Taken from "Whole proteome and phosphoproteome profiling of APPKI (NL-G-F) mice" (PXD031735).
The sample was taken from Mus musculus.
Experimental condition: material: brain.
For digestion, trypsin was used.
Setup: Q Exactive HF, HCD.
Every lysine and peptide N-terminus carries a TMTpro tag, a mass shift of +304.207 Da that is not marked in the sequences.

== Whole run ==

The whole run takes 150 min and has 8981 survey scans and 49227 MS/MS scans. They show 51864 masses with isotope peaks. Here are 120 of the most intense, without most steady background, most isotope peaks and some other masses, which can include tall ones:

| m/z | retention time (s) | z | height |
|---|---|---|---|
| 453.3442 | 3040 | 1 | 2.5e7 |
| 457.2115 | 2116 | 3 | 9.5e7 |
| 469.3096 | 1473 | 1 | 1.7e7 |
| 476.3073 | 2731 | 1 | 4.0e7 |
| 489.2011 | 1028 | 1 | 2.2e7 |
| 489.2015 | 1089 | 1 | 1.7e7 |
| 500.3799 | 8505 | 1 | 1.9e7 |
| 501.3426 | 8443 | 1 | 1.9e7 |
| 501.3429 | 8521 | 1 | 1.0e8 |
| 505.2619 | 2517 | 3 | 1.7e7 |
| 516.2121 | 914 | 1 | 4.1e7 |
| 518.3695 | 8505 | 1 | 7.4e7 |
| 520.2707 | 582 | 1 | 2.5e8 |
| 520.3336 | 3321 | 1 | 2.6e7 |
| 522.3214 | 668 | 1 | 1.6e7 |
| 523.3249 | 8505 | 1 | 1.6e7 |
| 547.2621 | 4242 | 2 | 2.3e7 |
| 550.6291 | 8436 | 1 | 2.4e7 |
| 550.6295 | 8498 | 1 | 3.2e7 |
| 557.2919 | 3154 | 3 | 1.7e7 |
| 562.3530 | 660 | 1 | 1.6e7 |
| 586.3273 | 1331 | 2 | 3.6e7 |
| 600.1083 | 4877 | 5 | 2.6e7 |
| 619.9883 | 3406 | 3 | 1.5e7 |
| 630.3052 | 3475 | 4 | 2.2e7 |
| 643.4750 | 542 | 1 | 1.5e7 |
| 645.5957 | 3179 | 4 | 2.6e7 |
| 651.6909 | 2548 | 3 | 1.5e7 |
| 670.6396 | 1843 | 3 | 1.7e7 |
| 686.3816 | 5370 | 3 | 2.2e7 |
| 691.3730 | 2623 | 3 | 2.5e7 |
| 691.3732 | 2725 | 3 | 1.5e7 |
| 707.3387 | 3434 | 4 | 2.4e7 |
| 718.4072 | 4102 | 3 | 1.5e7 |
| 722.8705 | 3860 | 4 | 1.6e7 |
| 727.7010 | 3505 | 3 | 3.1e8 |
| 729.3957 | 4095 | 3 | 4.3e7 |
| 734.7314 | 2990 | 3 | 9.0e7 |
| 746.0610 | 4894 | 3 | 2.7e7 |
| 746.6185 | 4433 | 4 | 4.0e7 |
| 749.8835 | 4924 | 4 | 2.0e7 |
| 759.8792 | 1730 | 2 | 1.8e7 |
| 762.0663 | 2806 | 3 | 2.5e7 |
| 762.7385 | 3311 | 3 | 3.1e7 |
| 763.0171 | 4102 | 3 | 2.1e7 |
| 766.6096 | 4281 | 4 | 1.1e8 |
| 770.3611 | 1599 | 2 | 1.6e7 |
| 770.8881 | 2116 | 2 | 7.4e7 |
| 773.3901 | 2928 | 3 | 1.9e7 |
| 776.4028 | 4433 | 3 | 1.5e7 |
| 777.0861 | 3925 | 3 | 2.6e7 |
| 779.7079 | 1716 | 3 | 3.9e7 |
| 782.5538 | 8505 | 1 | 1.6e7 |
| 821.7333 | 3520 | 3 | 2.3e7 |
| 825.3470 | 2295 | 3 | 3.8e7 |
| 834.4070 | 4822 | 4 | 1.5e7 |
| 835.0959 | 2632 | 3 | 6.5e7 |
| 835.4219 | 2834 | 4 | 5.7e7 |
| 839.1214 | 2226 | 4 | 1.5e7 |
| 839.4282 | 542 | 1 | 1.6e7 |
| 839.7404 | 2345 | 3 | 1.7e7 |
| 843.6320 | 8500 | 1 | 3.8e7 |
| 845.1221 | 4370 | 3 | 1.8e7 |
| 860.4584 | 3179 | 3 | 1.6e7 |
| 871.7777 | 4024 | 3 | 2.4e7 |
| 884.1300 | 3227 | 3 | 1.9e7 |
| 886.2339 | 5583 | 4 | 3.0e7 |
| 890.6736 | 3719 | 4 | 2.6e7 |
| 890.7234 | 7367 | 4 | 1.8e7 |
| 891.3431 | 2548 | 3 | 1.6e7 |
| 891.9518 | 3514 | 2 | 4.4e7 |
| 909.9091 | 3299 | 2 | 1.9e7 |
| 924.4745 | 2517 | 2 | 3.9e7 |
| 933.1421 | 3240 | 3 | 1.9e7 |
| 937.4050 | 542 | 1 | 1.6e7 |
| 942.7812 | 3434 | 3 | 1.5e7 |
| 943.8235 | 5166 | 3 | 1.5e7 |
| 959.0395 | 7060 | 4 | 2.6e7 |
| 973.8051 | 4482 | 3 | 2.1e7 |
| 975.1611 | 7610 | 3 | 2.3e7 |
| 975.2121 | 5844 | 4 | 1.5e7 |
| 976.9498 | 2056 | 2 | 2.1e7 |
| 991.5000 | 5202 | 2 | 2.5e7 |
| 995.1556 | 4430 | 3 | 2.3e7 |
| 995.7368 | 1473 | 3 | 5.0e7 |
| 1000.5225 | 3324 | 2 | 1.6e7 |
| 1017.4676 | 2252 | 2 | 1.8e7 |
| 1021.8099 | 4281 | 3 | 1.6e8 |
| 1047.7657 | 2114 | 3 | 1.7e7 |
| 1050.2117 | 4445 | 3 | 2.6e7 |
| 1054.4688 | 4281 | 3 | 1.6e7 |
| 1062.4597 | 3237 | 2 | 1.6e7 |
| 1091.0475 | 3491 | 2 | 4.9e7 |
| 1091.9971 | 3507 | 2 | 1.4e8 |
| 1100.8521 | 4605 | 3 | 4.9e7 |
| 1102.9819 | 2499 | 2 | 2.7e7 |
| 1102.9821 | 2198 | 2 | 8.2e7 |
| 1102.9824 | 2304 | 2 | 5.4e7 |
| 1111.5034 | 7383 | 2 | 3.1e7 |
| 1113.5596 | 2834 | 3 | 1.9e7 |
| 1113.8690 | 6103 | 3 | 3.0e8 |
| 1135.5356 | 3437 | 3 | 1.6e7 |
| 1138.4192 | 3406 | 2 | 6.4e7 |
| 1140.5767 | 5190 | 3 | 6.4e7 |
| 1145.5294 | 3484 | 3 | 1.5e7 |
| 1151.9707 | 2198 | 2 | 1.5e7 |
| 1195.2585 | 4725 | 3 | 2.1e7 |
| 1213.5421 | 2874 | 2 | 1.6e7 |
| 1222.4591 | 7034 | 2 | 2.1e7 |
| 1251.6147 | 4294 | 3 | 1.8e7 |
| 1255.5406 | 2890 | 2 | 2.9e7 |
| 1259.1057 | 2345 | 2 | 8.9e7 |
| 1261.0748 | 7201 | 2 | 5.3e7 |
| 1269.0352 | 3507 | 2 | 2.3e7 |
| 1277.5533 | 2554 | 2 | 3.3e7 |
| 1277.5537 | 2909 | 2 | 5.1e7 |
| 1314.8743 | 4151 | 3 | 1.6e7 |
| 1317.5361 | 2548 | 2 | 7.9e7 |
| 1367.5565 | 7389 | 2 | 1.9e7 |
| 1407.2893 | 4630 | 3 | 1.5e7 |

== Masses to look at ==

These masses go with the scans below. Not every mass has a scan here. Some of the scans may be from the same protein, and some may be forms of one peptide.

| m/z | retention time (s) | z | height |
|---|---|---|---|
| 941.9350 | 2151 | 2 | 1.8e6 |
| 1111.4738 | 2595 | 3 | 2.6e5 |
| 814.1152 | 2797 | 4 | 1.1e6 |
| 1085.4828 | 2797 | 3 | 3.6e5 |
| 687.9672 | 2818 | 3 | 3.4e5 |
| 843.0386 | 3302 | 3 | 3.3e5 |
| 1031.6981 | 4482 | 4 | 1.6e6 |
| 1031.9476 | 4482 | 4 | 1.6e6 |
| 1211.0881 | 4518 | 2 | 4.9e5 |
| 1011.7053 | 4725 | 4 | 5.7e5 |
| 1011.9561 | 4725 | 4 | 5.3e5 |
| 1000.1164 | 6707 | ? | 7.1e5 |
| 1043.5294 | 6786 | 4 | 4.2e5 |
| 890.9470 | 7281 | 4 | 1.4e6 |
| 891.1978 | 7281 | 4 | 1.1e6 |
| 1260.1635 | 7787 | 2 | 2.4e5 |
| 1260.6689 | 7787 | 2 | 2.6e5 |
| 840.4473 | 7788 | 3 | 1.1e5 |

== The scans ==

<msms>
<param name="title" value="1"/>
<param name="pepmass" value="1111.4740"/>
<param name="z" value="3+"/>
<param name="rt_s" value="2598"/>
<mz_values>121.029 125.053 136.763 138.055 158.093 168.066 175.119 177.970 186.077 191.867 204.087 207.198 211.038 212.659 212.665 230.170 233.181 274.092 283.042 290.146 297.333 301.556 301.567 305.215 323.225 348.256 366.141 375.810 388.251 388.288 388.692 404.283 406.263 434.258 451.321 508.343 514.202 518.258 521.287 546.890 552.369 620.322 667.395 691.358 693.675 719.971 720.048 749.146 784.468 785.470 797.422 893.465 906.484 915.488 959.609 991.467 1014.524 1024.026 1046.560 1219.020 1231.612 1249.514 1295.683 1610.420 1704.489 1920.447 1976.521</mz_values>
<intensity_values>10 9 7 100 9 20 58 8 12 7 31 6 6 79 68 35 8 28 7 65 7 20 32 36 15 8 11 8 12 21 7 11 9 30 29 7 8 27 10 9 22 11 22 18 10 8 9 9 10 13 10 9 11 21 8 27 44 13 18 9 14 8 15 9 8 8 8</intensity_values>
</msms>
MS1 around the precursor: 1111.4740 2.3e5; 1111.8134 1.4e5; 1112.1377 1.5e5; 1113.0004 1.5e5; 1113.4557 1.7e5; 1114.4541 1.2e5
Likeliest peptide: EGEAAGGDHET[+79.9663]ESTS[+79.9663]DKETDIDDR (confidence 25%) / EGEAAGGDHETES[+79.9663]TS[+79.9663]DKETDIDDR (confidence 15%) / EGEAAGGDHET[+79.9663]ES[+79.9663]TSDKETDIDDR (confidence 15%) / EGEAAGGDHETEST[+79.9663]S[+79.9663]DKETDIDDR (confidence 10%)
From: Phosphatidate cytidylyltransferase 1 (Cds1, P98191), if the peptide is right
Assignments (first sequence): 175.119 = y1 | 290.146 = y2 | 518.258 = y4 | 1295.683 = y8 | 434.258 = b1 | 620.322 = b3 | 691.358 = b4 | 991.467 = b8 | 158.093 = y1-NH3 | 406.263 = a1 | 305.215 = intact tag

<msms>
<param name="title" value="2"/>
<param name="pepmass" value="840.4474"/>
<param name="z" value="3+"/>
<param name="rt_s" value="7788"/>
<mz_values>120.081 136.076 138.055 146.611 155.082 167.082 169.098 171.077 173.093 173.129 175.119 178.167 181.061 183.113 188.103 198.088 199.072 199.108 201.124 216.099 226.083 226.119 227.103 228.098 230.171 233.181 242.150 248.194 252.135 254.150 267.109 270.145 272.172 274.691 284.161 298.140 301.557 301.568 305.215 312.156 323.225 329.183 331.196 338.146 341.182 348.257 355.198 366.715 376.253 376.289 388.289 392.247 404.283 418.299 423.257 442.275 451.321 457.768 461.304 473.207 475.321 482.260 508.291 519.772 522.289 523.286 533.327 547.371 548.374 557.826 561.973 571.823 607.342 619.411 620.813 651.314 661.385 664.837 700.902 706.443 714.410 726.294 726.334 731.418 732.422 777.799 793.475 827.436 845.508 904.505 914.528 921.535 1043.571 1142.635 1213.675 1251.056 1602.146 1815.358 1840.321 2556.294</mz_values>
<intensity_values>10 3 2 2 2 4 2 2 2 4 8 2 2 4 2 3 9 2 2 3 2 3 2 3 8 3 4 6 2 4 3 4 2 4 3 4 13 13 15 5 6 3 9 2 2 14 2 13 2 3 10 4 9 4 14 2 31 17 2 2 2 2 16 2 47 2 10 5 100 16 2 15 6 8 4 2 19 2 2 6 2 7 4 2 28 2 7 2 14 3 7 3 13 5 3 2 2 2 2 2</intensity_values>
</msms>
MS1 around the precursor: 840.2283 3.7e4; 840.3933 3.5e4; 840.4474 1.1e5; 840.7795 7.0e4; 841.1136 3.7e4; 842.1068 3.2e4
Likeliest peptide: VEQALS[+79.9663]EVASSLQSSAPK (confidence 99%)
From: Tetratricopeptide repeat protein 7B (Ttc7b, E9Q6P5)
Assignments: 451.321 = y1 | 548.374 = y2 | 274.691 = y2 2+ | 619.411 = y3 | 706.443 = y4 | 793.475 = y5 | 921.535 = y6 | 404.283 = b1 | 533.327 = b2 | 661.385 = b3 | 732.422 = b4 | 845.508 = b5 | 904.505 = y6-NH3 | 714.410 = b4-H2O | 914.528 = b6-H3PO4 | 1043.571 = b7-H3PO4 | 1142.635 = b8-H3PO4 | 1213.675 = b9-H3PO4 | 376.289 = a1 | 329.183 = int. SLQ | 305.215 = intact tag

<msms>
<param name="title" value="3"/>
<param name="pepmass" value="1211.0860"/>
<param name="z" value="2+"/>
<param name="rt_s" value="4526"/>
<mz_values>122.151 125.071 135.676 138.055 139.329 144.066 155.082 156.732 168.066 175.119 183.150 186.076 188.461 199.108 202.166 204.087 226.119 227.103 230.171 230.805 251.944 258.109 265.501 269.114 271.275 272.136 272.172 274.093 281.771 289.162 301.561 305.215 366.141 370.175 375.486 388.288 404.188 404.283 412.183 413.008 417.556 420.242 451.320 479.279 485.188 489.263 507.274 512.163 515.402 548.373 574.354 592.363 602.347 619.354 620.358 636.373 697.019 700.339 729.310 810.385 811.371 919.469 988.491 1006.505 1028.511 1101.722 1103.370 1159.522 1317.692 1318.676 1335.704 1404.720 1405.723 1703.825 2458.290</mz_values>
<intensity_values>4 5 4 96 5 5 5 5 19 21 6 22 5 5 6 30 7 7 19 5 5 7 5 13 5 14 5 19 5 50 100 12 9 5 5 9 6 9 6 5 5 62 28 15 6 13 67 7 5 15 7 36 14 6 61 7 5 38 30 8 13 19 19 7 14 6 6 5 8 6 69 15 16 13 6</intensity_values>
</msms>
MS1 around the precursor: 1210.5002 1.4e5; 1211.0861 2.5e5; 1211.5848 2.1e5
Likeliest peptide: DSLPSDSPPIT[+79.9663]VQPQAN[+0.9840]NR (confidence 80%)
From: Late secretory pathway protein AVL9 homolog (Avl9, Q80U56), if the peptide is right
Assignments: 175.119 = y1 | 289.162 = y2 | 404.188 = y3 | 700.339 = y6 | 420.242 = b1 | 507.274 = b2 | 620.358 = b3 | 919.469 = b6 | 1006.505 = b7 | 272.136 = y2-NH3 | 811.371 = y7-NH3 | 1317.692 = y12-H3PO4 | 1404.720 = y13-H3PO4 | 489.263 = b2-H2O | 602.347 = b3-H2O | 988.491 = b7-H2O | 1703.825 = b13-H2O | 479.279 = a2 | 592.363 = a3 | 412.183 = int. PQAN[+0.9840] | 305.215 = intact tag | 1405.723 = y13-H3PO4 iso1

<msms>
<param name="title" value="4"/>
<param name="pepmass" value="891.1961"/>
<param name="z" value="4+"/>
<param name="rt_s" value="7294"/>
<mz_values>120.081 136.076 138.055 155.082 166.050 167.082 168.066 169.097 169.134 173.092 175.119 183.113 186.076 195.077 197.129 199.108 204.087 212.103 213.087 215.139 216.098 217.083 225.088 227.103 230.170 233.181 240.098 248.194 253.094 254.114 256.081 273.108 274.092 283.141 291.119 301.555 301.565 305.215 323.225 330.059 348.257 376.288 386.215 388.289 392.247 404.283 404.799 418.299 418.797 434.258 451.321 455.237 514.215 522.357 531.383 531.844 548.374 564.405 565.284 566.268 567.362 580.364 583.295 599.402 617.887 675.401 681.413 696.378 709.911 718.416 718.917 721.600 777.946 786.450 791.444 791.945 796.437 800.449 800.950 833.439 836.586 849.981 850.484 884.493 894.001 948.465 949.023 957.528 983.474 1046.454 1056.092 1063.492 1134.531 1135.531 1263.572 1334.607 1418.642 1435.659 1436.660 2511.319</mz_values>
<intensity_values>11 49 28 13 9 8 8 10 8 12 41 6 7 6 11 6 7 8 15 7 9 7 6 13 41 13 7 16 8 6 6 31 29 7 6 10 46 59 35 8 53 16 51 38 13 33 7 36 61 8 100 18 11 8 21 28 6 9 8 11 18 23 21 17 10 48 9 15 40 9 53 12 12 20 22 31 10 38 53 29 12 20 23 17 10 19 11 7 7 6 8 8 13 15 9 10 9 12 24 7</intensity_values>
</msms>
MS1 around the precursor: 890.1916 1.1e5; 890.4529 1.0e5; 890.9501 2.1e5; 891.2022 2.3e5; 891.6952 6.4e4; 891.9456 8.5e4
Likeliest peptide: VKPEATDSYVSQLTAEADDHLQS[+79.9663]PNR selected as M+2 (confidence 99%)
From: Adhesion G protein-coupled receptor L2 (Adgrl2, Q8JZZ7)
Assignments: 175.119 = y1 | 386.215 = y3 | 404.283 = b1 | 836.586 = b2 | 418.797 = b2 2+ | 531.844 = b4 2+ | 567.362 = b5 2+ | 617.887 = b6 2+ | 675.401 = b7 2+ | 718.917 = b8 2+ | 800.449 = b9 2+ | 849.981 = b10 2+ | 957.528 = b12 2+ | 455.237 = y4-H3PO4 | 583.295 = y5-H3PO4 | 696.378 = y6-H3PO4 | 833.439 = y7-H3PO4 | 948.465 = y8-H3PO4 | 1063.492 = y9-H3PO4 | 1134.531 = y10-H3PO4 | 1263.572 = y11-H3PO4 | 1334.607 = y12-H3PO4 | 1435.659 = y13-H3PO4 | 709.911 = b8-H2O 2+ | 791.444 = b9-H2O 2+ | 884.493 = b11-H2O 2+ | 949.023 = b12-NH3 2+ | 376.288 = a1 | 155.082 = int. AT-H2O | 173.092 = int. AT | 197.129 = int. LT-H2O | 199.108 = int. PE-CO | 212.103 = int. PN | 215.139 = int. LT | 216.098 = int. SQ | 217.083 = int. TD | 227.103 = int. PE | 253.094 = int. DH | 514.215 = int. PEATD | 136.076 = immonium Y | 305.215 = intact tag | 791.945 = b9-H2O 2+ iso1 | 800.950 = b9 2+ iso1 | 850.484 = b10 2+ iso1 | 1135.531 = y10-H3PO4 iso1 | 1436.660 = y13-H3PO4 iso1

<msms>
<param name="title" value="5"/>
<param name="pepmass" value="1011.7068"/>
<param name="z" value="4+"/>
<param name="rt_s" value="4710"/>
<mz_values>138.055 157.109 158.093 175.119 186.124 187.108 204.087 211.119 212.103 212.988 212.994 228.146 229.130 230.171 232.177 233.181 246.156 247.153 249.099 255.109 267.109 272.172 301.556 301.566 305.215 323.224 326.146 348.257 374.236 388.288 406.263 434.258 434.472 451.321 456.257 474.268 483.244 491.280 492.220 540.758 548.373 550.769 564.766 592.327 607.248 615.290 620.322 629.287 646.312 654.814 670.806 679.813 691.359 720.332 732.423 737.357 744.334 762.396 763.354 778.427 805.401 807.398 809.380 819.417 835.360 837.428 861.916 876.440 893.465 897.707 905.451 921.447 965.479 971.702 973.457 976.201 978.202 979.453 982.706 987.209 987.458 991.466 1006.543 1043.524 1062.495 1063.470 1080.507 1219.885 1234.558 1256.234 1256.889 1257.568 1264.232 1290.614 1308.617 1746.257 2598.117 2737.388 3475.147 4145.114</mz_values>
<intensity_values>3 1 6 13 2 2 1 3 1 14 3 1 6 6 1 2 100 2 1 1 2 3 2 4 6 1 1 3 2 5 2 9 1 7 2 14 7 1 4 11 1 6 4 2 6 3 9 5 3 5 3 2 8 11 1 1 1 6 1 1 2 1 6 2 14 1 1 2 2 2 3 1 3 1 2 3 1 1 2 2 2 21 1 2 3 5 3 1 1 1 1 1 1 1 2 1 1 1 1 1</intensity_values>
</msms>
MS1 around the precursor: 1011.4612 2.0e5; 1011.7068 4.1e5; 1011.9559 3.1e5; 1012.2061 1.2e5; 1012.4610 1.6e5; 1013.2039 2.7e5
Likeliest peptide: EGEAAGGDHETES[+79.9663]TSDKETDIDDRYGDLDAR selected as M+1 (confidence 35%) / EGEAAGGDHETESTS[+79.9663]DKETDIDDRYGDLDAR selected as M+1 (confidence 35%) / EGEAAGGDHETEST[+79.9663]SDKETDIDDRYGDLDAR selected as M+1 (confidence 25%)
From: Phosphatidate cytidylyltransferase 1 (Cds1, P98191)
Assignments (first sequence): 175.119 = y1 | 246.156 = y2 | 474.268 = y4 | 646.312 = y6 | 809.380 = y7 | 965.479 = y8 | 483.244 = y8 2+ | 1080.507 = y9 | 540.758 = y9 2+ | 1308.617 = y11 | 654.814 = y11 2+ | 1043.524 = y15 2+ | 434.258 = b1 | 491.280 = b2 | 620.322 = b3 | 691.359 = b4 | 762.396 = b5 | 819.417 = b6 | 876.440 = b7 | 991.466 = b8 | 564.766 = b9 2+ | 1257.568 = b10 | 629.287 = b10 2+ | 679.813 = b11 2+ | 744.334 = b12 2+ | 157.109 = y1-H2O | 158.093 = y1-NH3 | 228.146 = y2-H2O | 229.130 = y2-NH3 | 456.257 = y4-H2O | 1062.495 = y9-H2O | 1290.614 = y11-H2O | 973.457 = b8-H2O | 670.806 = b11-H2O 2+ | 406.263 = a1 | 592.327 = a3 | 249.099 = int. HE-H2O | 267.109 = int. HE | 492.220 = int. DRYG | 778.427 = int. DKET | 305.215 = intact tag

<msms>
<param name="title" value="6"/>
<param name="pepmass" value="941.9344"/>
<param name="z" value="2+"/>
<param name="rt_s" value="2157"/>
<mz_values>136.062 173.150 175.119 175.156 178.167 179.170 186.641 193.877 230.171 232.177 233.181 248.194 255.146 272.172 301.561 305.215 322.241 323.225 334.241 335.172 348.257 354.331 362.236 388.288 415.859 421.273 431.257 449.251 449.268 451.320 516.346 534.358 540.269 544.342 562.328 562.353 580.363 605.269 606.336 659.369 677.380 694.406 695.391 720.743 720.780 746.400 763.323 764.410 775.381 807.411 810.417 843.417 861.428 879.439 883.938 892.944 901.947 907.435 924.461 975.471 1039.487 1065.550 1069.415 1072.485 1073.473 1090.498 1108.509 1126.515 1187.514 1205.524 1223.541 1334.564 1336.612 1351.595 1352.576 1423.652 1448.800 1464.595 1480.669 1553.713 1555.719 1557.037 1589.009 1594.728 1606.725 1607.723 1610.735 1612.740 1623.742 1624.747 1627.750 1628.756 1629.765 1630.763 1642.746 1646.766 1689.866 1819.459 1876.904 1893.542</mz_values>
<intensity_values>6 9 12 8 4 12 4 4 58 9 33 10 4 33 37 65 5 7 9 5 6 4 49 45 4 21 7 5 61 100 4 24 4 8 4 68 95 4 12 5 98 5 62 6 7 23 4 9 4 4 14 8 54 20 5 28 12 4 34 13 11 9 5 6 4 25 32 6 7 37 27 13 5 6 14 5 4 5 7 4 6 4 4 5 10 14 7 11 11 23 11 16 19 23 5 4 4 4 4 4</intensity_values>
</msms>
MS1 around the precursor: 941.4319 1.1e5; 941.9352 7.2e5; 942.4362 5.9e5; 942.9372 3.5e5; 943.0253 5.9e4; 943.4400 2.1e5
Likeliest peptide: GSLDS[+79.9663]DNDDEK (confidence 99%)
From: Anion exchange protein (Slc4a4, E9Q8N8)
Assignments: 451.320 = y1 | 580.363 = y2 | 695.391 = y3 | 810.417 = y4 | 924.461 = y5 | 1039.487 = y6 | 362.236 = b1 | 449.268 = b2 | 562.353 = b3 | 677.380 = b4 | 907.435 = y5-NH3 | 1108.509 = y7-H3PO4 | 1223.541 = y8-H3PO4 | 1336.612 = y9-H3PO4 | 1423.652 = y10-H3PO4 | 431.257 = b2-H2O | 544.342 = b3-H2O | 659.369 = b4-H2O | 746.400 = b5-H3PO4 | 861.428 = b6-H3PO4 | 975.471 = b7-H3PO4 | 1090.498 = b8-H3PO4 | 1205.524 = b9-H3PO4 | 1334.564 = b10-H3PO4 | 334.241 = a1 | 421.273 = a2 | 534.358 = a3 | 892.944 = prec-H3PO4 2+ | 305.215 = intact tag

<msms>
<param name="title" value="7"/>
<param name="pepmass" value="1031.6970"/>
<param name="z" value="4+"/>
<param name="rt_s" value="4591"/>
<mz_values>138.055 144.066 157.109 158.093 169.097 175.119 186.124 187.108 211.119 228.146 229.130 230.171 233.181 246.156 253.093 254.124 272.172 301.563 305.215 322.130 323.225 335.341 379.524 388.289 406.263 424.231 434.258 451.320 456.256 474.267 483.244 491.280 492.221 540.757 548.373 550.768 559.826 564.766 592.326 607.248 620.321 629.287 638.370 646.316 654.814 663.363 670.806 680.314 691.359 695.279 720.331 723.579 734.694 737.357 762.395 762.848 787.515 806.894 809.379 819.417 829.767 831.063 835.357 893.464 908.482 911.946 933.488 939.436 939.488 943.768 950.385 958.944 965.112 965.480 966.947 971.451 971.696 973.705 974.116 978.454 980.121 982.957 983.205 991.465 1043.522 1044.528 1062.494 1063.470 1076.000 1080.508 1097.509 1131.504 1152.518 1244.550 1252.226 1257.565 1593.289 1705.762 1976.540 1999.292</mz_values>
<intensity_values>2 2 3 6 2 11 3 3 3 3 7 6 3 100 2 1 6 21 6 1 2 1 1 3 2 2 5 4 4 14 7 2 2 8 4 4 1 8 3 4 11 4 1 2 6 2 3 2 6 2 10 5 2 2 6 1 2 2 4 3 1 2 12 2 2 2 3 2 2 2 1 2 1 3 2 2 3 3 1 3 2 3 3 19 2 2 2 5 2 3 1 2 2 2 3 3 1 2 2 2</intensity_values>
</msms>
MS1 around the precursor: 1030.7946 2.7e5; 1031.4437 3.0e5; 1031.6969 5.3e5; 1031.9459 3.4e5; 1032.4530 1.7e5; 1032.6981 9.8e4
Likeliest peptide: EGEAAGGDHET[+79.9663]ES[+79.9663]TSDKETDIDDRYGDLDAR selected as M+1 (confidence 30%) / EGEAAGGDHET[+79.9663]ESTS[+79.9663]DKETDIDDRYGDLDAR selected as M+1 (confidence 30%) / EGEAAGGDHET[+79.9663]EST[+79.9663]SDKETDIDDRYGDLDAR selected as M+1 (confidence 20%) / EGEAAGGDHETES[+79.9663]TS[+79.9663]DKETDIDDRYGDLDAR selected as M+1 (confidence 5%)
From: Phosphatidate cytidylyltransferase 1 (Cds1, P98191)
Assignments (first sequence): 175.119 = y1 | 246.156 = y2 | 474.267 = y4 | 646.316 = y6 | 809.379 = y7 | 965.480 = y8 | 483.244 = y8 2+ | 1080.508 = y9 | 540.757 = y9 2+ | 654.814 = y11 2+ | 762.848 = y13 2+ | 1043.522 = y15 2+ | 434.258 = b1 | 491.280 = b2 | 620.321 = b3 | 691.359 = b4 | 762.395 = b5 | 819.417 = b6 | 991.465 = b8 | 564.766 = b9 2+ | 1257.565 = b10 | 629.287 = b10 2+ | 157.109 = y1-H2O | 158.093 = y1-NH3 | 228.146 = y2-H2O | 229.130 = y2-NH3 | 456.256 = y4-H2O | 1062.494 = y9-H2O | 670.806 = b11-H3PO4 2+ | 406.263 = a1 | 592.326 = a3 | 663.363 = a4 | 253.093 = int. DH | 492.221 = int. DRYG | 305.215 = intact tag

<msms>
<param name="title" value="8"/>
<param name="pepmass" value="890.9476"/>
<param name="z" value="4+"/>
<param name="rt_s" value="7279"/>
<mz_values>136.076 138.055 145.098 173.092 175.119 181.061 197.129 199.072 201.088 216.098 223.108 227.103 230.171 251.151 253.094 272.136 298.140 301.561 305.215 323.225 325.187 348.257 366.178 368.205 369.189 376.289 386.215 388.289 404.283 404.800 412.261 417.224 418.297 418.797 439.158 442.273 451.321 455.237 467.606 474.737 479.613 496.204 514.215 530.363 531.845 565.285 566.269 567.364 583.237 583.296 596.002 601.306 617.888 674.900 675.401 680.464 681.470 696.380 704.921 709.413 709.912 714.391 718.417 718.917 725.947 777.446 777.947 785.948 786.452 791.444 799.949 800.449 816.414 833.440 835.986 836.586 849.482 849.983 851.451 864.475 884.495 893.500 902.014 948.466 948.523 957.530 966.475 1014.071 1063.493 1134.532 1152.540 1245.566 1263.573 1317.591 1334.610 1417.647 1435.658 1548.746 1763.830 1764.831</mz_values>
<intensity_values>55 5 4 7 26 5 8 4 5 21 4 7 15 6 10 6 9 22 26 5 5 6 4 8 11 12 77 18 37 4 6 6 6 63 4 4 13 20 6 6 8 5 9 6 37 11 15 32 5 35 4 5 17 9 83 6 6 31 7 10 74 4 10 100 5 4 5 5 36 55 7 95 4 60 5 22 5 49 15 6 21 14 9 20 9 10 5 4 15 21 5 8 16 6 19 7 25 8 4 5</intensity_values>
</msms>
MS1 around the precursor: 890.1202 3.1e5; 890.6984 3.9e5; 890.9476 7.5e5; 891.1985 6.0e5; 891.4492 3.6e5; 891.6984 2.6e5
Likeliest peptide: VKPEATDSYVSQLTAEADDHLQS[+79.9663]PNR selected as M+1 (confidence 99%)
From: Adhesion G protein-coupled receptor L2 (Adgrl2, Q8JZZ7)
Assignments: 175.119 = y1 | 386.215 = y3 | 404.283 = b1 | 836.586 = b2 | 418.797 = b2 2+ | 531.845 = b4 2+ | 567.364 = b5 2+ | 617.888 = b6 2+ | 675.401 = b7 2+ | 718.917 = b8 2+ | 800.449 = b9 2+ | 849.983 = b10 2+ | 893.500 = b11 2+ | 957.530 = b12 2+ | 1014.071 = b13 2+ | 272.136 = y2-NH3 | 368.205 = y3-H2O | 369.189 = y3-NH3 | 455.237 = y4-H3PO4 | 583.296 = y5-H3PO4 | 696.380 = y6-H3PO4 | 833.440 = y7-H3PO4 | 417.224 = y7-H3PO4 2+ | 948.466 = y8-H3PO4 | 474.737 = y8-H3PO4 2+ | 1063.493 = y9-H3PO4 | 1134.532 = y10-H3PO4 | 1263.573 = y11-H3PO4 | 1334.610 = y12-H3PO4 | 1435.658 = y13-H3PO4 | 1548.746 = y14-H3PO4 | 1763.830 = y16-H3PO4 | 709.912 = b8-H2O 2+ | 791.444 = b9-H2O 2+ | 884.495 = b11-H2O 2+ | 948.523 = b12-H2O 2+ | 376.289 = a1 | 145.098 = int. AT-CO | 173.092 = int. AT | 201.088 = int. EA | 216.098 = int. SQ | 227.103 = int. PE | 251.151 = int. HL | 253.094 = int. DH | 298.140 = int. PEA | 366.178 = int. DHL | 439.158 = int. ADDH | 514.215 = int. PEATD | 530.363 = int. KP | 136.076 = immonium Y | 305.215 = intact tag | 1764.831 = y16-H3PO4 iso1

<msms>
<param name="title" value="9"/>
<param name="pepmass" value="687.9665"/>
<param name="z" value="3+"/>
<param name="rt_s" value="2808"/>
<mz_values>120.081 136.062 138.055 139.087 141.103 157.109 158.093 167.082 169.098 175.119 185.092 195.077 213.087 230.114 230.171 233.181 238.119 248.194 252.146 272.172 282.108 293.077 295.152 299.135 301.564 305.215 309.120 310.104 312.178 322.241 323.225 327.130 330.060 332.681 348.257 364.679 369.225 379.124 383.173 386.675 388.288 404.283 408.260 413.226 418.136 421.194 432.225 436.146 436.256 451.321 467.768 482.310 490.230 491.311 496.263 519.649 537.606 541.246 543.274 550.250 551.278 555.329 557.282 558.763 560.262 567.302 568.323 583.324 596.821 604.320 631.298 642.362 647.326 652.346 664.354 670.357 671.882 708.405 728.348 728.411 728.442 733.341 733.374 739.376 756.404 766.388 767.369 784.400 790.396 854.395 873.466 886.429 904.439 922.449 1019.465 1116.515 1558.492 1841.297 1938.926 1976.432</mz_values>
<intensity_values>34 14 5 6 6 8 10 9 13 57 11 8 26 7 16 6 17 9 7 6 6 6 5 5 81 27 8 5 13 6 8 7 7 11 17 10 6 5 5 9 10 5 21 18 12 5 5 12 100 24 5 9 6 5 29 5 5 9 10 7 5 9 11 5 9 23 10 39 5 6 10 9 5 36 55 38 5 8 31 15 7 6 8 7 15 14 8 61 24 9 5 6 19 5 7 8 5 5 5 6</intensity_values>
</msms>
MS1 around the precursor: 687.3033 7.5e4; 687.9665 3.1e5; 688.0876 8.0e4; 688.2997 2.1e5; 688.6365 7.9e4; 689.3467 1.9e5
Likeliest peptide: MFSNPDNGS[+79.9663]PAM[+15.9949]THR (confidence 99%)
From: Anion exchange protein (Slc4a4, E9Q8N8)
Assignments: 175.119 = y1 | 312.178 = y2 | 413.226 = y3 | 560.262 = y4 | 631.298 = y5 | 728.348 = y6 | 364.679 = y6 2+ | 436.256 = b1 | 583.324 = b2 | 670.357 = b3 | 784.400 = b4 | 157.109 = y1-H2O | 158.093 = y1-NH3 | 295.152 = y2-NH3 | 496.263 = y4-CH4SO | 567.302 = y5-CH4SO | 664.354 = y6-CH4SO | 332.681 = y6-CH4SO 2+ | 854.395 = y8-H3PO4 | 652.346 = b3-H2O | 766.388 = b4-H2O | 767.369 = b4-NH3 | 408.260 = a1 | 555.329 = a2 | 642.362 = a3 | 756.404 = a4 | 299.135 = int. SNP | 327.130 = int. NPD | 120.081 = immonium F | 305.215 = intact tag

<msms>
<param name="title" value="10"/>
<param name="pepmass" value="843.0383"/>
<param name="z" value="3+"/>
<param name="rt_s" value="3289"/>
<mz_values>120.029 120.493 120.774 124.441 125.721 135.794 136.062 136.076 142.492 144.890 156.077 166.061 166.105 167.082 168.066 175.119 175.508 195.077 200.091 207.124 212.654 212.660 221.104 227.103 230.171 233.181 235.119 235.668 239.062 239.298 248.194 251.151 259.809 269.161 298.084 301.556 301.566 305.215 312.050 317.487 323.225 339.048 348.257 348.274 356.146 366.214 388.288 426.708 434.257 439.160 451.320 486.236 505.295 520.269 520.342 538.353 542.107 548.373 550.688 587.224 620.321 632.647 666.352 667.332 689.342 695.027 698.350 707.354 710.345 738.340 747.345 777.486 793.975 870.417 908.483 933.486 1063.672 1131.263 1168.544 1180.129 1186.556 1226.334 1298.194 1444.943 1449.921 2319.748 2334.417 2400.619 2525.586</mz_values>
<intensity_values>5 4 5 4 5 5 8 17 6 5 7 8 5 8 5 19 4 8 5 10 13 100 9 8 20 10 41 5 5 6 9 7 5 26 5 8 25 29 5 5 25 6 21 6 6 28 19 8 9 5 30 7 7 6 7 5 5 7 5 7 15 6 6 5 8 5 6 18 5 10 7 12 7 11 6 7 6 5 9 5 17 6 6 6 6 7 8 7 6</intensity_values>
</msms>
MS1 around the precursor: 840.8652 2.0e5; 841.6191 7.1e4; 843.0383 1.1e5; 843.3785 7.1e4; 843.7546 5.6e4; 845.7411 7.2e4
Likeliest peptide: AEDSYTSQHTS[+79.9663]PESEGAPHL (confidence 75%) / AEDSYTSQHT[+79.9663]SPESEGAPHL (confidence 15%)
From: Epidermal growth factor receptor kinase substrate 8-like protein 2 (Eps8l2, Q99K30)
Assignments (first sequence): 269.161 = y2 | 366.214 = y3 | 710.345 = y7 | 505.295 = b2 | 620.321 = b3 | 707.354 = b4 | 870.417 = b5 | 1186.556 = b8 | 251.151 = y2-H2O | 689.342 = b4-H2O | 1168.544 = b8-H2O | 747.345 = b11-H3PO4 2+ | 348.257 = a1 | 136.076 = immonium Y | 305.215 = intact tag

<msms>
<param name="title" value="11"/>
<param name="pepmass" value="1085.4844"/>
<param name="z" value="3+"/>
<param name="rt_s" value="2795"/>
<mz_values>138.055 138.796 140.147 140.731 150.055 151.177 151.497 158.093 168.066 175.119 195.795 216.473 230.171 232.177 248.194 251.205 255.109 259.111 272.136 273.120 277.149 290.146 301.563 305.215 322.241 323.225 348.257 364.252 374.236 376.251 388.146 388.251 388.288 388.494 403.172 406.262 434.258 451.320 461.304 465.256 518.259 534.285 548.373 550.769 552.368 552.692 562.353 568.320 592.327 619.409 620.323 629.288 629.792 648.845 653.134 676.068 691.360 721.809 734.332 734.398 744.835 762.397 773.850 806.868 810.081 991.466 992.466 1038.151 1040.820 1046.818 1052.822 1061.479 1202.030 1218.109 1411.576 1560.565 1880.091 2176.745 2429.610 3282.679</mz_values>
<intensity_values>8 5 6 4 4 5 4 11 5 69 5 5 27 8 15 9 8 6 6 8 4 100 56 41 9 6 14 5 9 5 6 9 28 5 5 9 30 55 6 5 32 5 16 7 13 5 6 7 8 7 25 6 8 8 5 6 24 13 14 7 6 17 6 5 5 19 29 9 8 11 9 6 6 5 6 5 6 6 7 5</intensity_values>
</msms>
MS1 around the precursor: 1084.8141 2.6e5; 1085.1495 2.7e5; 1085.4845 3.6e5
Likeliest peptide: EGEAAGGDHETESTS[+79.9663]DKETDIDDR selected as M+2 (confidence 30%) / EGEAAGGDHET[+79.9663]ESTSDKETDIDDR selected as M+2 (confidence 20%) / EGEAAGGDHETES[+79.9663]TSDKETDIDDR selected as M+2 (confidence 20%) / EGEAAGGDHETEST[+79.9663]SDKETDIDDR selected as M+2 (confidence 15%)
From: Phosphatidate cytidylyltransferase 1 (Cds1, P98191)
Assignments (first sequence): 175.119 = y1 | 290.146 = y2 | 518.259 = y4 | 734.332 = y6 | 434.258 = b1 | 620.323 = b3 | 691.360 = b4 | 762.397 = b5 | 991.466 = b8 | 629.288 = b10 2+ | 158.093 = y1-NH3 | 272.136 = y2-H2O | 273.120 = y2-NH3 | 388.146 = y3-NH3 | 406.262 = a1 | 592.327 = a3 | 734.398 = a5 | 305.215 = intact tag | 629.792 = b10 2+ iso1 | 992.466 = b8 iso1

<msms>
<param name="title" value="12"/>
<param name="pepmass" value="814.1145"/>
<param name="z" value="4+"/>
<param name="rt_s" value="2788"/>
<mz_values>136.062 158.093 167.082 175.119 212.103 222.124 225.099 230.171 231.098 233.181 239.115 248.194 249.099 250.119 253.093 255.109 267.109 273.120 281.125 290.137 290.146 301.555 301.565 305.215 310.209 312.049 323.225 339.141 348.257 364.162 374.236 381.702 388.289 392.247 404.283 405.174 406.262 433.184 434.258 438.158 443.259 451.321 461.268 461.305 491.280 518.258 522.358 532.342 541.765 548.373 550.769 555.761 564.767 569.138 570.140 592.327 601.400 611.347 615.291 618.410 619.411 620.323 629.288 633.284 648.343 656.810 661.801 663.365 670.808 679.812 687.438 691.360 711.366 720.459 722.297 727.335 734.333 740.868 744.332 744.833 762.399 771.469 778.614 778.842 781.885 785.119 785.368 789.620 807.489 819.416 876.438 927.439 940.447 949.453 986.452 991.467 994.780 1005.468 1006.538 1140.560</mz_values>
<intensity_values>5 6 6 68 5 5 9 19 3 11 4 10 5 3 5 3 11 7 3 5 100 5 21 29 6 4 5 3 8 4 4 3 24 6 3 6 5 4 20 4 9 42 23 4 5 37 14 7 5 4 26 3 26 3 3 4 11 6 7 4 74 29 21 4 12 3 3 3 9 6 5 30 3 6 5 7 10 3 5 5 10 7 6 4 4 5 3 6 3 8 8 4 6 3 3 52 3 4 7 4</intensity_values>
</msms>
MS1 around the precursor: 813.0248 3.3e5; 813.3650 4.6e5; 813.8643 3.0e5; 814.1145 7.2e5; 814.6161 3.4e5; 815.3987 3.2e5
Likeliest peptide: EGEAAGGDHETES[+79.9663]TSDKETDIDDR selected as M+1 (confidence 60%) / EGEAAGGDHETESTS[+79.9663]DKETDIDDR selected as M+1 (confidence 20%) / EGEAAGGDHETEST[+79.9663]SDKETDIDDR selected as M+1 (confidence 10%) / EGEAAGGDHET[+79.9663]ESTSDKETDIDDR selected as M+1 (confidence 10%)
From: Phosphatidate cytidylyltransferase 1 (Cds1, P98191)
Assignments (first sequence): 175.119 = y1 | 290.146 = y2 | 405.174 = y3 | 518.258 = y4 | 633.284 = y5 | 734.333 = y6 | 648.343 = y8 2+ | 434.258 = b1 | 491.280 = b2 | 620.323 = b3 | 691.360 = b4 | 762.399 = b5 | 819.416 = b6 | 876.438 = b7 | 991.467 = b8 | 564.767 = b9 2+ | 629.288 = b10 2+ | 679.812 = b11 2+ | 744.332 = b12 2+ | 158.093 = y1-NH3 | 273.120 = y2-NH3 | 949.453 = y14-H3PO4 2+ | 555.761 = b9-H2O 2+ | 670.808 = b11-H2O 2+ | 778.842 = b13-H3PO4 2+ | 406.262 = a1 | 592.327 = a3 | 663.365 = a4 | 225.099 = int. DH-CO | 231.098 = int. ET | 239.115 = int. HE-CO | 249.099 = int. HE-H2O | 253.093 = int. DH | 267.109 = int. HE | 305.215 = intact tag | 744.833 = b12 2+ iso1

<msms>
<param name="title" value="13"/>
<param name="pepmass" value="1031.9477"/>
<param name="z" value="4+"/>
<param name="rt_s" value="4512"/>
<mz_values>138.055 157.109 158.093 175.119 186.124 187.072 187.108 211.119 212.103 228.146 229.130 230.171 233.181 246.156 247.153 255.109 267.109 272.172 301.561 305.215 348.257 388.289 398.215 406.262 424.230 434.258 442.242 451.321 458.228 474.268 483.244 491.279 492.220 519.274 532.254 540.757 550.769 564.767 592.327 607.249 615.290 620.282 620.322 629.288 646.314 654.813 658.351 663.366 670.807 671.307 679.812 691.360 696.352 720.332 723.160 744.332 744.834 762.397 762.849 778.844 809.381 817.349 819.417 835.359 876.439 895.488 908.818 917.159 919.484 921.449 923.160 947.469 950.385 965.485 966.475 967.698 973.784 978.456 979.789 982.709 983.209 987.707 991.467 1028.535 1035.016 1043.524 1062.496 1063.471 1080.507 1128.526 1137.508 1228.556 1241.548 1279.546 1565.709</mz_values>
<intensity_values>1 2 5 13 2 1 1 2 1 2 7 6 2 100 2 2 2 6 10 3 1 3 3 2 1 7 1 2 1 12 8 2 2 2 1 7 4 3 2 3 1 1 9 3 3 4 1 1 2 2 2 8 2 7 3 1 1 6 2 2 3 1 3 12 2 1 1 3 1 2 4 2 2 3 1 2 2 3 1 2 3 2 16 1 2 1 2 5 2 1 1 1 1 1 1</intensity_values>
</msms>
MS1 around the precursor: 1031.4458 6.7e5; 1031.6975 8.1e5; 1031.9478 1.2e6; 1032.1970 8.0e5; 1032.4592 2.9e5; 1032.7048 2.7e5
Likeliest peptide: EGEAAGGDHETES[+79.9663]TS[+79.9663]DKETDIDDRYGDLDAR selected as M+2 (confidence 40%) / EGEAAGGDHETES[+79.9663]T[+79.9663]SDKETDIDDRYGDLDAR selected as M+2 (confidence 30%) / EGEAAGGDHETEST[+79.9663]S[+79.9663]DKETDIDDRYGDLDAR selected as M+2 (confidence 10%) / EGEAAGGDHET[+79.9663]ESTS[+79.9663]DKETDIDDRYGDLDAR selected as M+2 (confidence 10%)
From: Phosphatidate cytidylyltransferase 1 (Cds1, P98191)
Assignments (first sequence): 175.119 = y1 | 246.156 = y2 | 474.268 = y4 | 646.314 = y6 | 809.381 = y7 | 965.485 = y8 | 483.244 = y8 2+ | 1080.507 = y9 | 540.757 = y9 2+ | 654.813 = y11 2+ | 762.849 = y13 2+ | 1043.524 = y15 2+ | 434.258 = b1 | 491.279 = b2 | 620.322 = b3 | 691.360 = b4 | 762.397 = b5 | 819.417 = b6 | 876.439 = b7 | 991.467 = b8 | 1128.526 = b9 | 564.767 = b9 2+ | 629.288 = b10 2+ | 679.812 = b11 2+ | 744.332 = b12 2+ | 157.109 = y1-H2O | 158.093 = y1-NH3 | 228.146 = y2-H2O | 229.130 = y2-NH3 | 947.469 = y8-H2O | 1062.496 = y9-H2O | 1035.016 = y15-NH3 2+ | 620.282 = b10-H2O 2+ | 670.807 = b11-H2O 2+ | 778.844 = b13-H3PO4 2+ | 406.262 = a1 | 592.327 = a3 | 663.366 = a4 | 187.072 = int. GE | 267.109 = int. HE | 492.220 = int. DRYG | 305.215 = intact tag | 671.307 = b11-H2O 2+ iso1 | 744.834 = b12 2+ iso1

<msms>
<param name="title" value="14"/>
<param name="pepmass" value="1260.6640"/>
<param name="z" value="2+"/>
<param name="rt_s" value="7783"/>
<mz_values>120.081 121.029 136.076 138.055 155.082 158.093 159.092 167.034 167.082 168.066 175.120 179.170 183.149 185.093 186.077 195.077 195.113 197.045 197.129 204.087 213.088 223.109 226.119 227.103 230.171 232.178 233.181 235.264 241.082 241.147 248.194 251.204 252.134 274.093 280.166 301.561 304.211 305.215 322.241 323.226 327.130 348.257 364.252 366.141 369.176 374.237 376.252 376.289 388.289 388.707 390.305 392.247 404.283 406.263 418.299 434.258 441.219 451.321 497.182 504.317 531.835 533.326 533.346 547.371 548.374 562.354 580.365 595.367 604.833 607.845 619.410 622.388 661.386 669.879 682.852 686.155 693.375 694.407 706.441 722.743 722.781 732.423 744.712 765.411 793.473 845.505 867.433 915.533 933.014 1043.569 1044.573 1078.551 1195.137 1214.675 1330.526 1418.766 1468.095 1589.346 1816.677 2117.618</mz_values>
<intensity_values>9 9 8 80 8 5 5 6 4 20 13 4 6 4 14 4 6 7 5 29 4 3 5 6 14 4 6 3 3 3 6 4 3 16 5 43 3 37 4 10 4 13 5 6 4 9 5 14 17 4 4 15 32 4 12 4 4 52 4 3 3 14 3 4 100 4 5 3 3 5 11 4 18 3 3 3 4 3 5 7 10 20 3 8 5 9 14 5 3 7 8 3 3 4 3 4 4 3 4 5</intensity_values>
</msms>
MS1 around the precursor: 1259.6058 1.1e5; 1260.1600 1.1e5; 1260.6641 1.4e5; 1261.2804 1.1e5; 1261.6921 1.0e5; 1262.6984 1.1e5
Likeliest peptide: VEQALS[+79.9663]EVASSLQSSAPK selected as M+1 (confidence 50%) / VEQALSEVAS[+79.9663]SLQSSAPK selected as M+1 (confidence 20%) / VEQALSEVASS[+79.9663]LQSSAPK selected as M+1 (confidence 15%) / VEQALS[+79.9663]EVASSLQ[+0.9840]SSAPK (confidence 10%)
From: Tetratricopeptide repeat protein 7B (Ttc7b, E9Q6P5)
Assignments (first sequence): 451.321 = y1 | 548.374 = y2 | 619.410 = y3 | 706.441 = y4 | 793.473 = y5 | 404.283 = b1 | 533.326 = b2 | 661.386 = b3 | 732.423 = b4 | 845.505 = b5 | 1043.569 = b7-H3PO4 | 376.289 = a1 | 305.215 = intact tag | 1044.573 = b7-H3PO4 iso1

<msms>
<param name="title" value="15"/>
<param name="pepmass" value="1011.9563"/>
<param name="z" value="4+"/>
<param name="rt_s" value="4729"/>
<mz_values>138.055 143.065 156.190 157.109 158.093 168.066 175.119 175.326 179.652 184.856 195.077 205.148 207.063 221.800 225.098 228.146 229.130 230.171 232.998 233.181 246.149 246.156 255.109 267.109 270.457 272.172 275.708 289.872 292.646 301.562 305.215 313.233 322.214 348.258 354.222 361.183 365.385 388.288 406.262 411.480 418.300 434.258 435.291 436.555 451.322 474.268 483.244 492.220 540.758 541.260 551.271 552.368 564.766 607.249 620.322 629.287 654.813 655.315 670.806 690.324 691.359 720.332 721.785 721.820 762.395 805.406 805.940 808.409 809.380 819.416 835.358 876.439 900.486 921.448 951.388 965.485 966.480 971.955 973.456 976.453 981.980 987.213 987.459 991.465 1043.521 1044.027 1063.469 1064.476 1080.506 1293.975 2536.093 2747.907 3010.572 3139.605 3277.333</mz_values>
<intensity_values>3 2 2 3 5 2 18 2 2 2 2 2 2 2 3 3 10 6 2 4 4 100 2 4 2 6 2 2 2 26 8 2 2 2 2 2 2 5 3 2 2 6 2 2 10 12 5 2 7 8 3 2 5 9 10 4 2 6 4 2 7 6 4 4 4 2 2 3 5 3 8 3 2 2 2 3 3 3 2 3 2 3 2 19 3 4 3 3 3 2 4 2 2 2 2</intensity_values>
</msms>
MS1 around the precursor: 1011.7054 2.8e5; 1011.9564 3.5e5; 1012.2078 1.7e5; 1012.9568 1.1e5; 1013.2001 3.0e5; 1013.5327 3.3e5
Likeliest peptide: EGEAAGGDHET[+79.9663]ESTSDKETDIDDRYGDLDAR selected as M+2 (confidence 65%) / EGEAAGGDHETES[+79.9663]TSDKETDIDDRYGDLDAR selected as M+2 (confidence 10%) / EGEAAGGDHETESTS[+79.9663]DKETDIDDRYGDLDAR selected as M+2 (confidence 10%) / EGEAAGGDHETEST[+79.9663]SDKETDIDDRYGDLDAR selected as M+2 (confidence 5%)
From: Phosphatidate cytidylyltransferase 1 (Cds1, P98191)
Assignments (first sequence): 175.119 = y1 | 246.156 = y2 | 361.183 = y3 | 474.268 = y4 | 809.380 = y7 | 965.485 = y8 | 483.244 = y8 2+ | 1080.506 = y9 | 540.758 = y9 2+ | 654.813 = y11 2+ | 1043.521 = y15 2+ | 434.258 = b1 | 620.322 = b3 | 691.359 = b4 | 762.395 = b5 | 819.416 = b6 | 876.439 = b7 | 991.465 = b8 | 564.766 = b9 2+ | 629.287 = b10 2+ | 157.109 = y1-H2O | 158.093 = y1-NH3 | 228.146 = y2-H2O | 229.130 = y2-NH3 | 973.456 = b8-H2O | 670.806 = b11-H3PO4 2+ | 406.262 = a1 | 267.109 = int. HE | 492.220 = int. DRYG | 305.215 = intact tag | 541.260 = y9 2+ iso1 | 655.315 = y11 2+ iso1 | 966.480 = y8 iso1 | 1044.027 = y15 2+ iso1

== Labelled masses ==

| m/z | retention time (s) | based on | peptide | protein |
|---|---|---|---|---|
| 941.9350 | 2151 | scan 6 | GSLDS[+79.9663]DNDDEK | Slc4a4 |
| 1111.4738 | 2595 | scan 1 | EGEAAGGDHET[+79.9663]ESTS[+79.9663]DKETDIDDR (only a guess) | Cds1, if the peptide is right |
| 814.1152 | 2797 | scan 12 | EGEAAGGDHETES[+79.9663]TSDKETDIDDR selected as M+1 (site uncertain) | Cds1 |
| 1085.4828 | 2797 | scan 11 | EGEAAGGDHETESTS[+79.9663]DKETDIDDR selected as M+2 (site uncertain) | Cds1 |
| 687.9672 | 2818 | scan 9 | MFSNPDNGS[+79.9663]PAM[+15.9949]THR | Slc4a4 |
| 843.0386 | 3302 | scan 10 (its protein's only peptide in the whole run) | AEDSYTSQHTS[+79.9663]PESEGAPHL (site uncertain) | Eps8l2 (rests on one peptide) |
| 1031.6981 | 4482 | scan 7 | EGEAAGGDHET[+79.9663]ES[+79.9663]TSDKETDIDDRYGDLDAR selected as M+1 (site uncertain) | Cds1 |
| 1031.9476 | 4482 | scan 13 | EGEAAGGDHETES[+79.9663]TS[+79.9663]DKETDIDDRYGDLDAR selected as M+2 (site uncertain) | Cds1 |
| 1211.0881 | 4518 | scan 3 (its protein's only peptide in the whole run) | DSLPSDSPPIT[+79.9663]VQPQAN[+0.9840]NR (uncertain) | Avl9, if the peptide is right (rests on one peptide) |
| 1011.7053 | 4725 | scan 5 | EGEAAGGDHETES[+79.9663]TSDKETDIDDRYGDLDAR selected as M+1 (site uncertain) | Cds1 |
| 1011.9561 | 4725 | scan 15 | EGEAAGGDHET[+79.9663]ESTSDKETDIDDRYGDLDAR selected as M+2 (site uncertain) | Cds1 |
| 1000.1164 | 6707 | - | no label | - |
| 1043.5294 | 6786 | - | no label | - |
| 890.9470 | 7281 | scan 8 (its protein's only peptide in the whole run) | VKPEATDSYVSQLTAEADDHLQS[+79.9663]PNR selected as M+1 | Adgrl2 (rests on one peptide) |
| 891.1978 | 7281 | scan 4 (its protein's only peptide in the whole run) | VKPEATDSYVSQLTAEADDHLQS[+79.9663]PNR selected as M+2 | Adgrl2 (rests on one peptide) |
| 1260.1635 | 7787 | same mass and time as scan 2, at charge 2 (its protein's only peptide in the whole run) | VEQALS[+79.9663]EVASSLQSSAPK | Ttc7b (rests on one peptide) |
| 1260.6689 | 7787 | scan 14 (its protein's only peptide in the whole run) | VEQALS[+79.9663]EVASSLQSSAPK selected as M+1 (modification uncertain) | Ttc7b (rests on one peptide) |
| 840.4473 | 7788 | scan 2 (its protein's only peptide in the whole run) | VEQALS[+79.9663]EVASSLQSSAPK | Ttc7b (rests on one peptide) |

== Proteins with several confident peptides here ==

- Scans 5, 7, 11, 12, 13 and 15: 2 peptides of Phosphatidate cytidylyltransferase 1 (Cds1, P98191). These scans cover residues 23-53 of its 461 residues. Scan 1 may belong here too.
- Scans 6 and 9: 2 peptides of Anion exchange protein (Slc4a4, E9Q8N8). These scans cover residues 237-251 and 1025-1035 of its 1094 residues.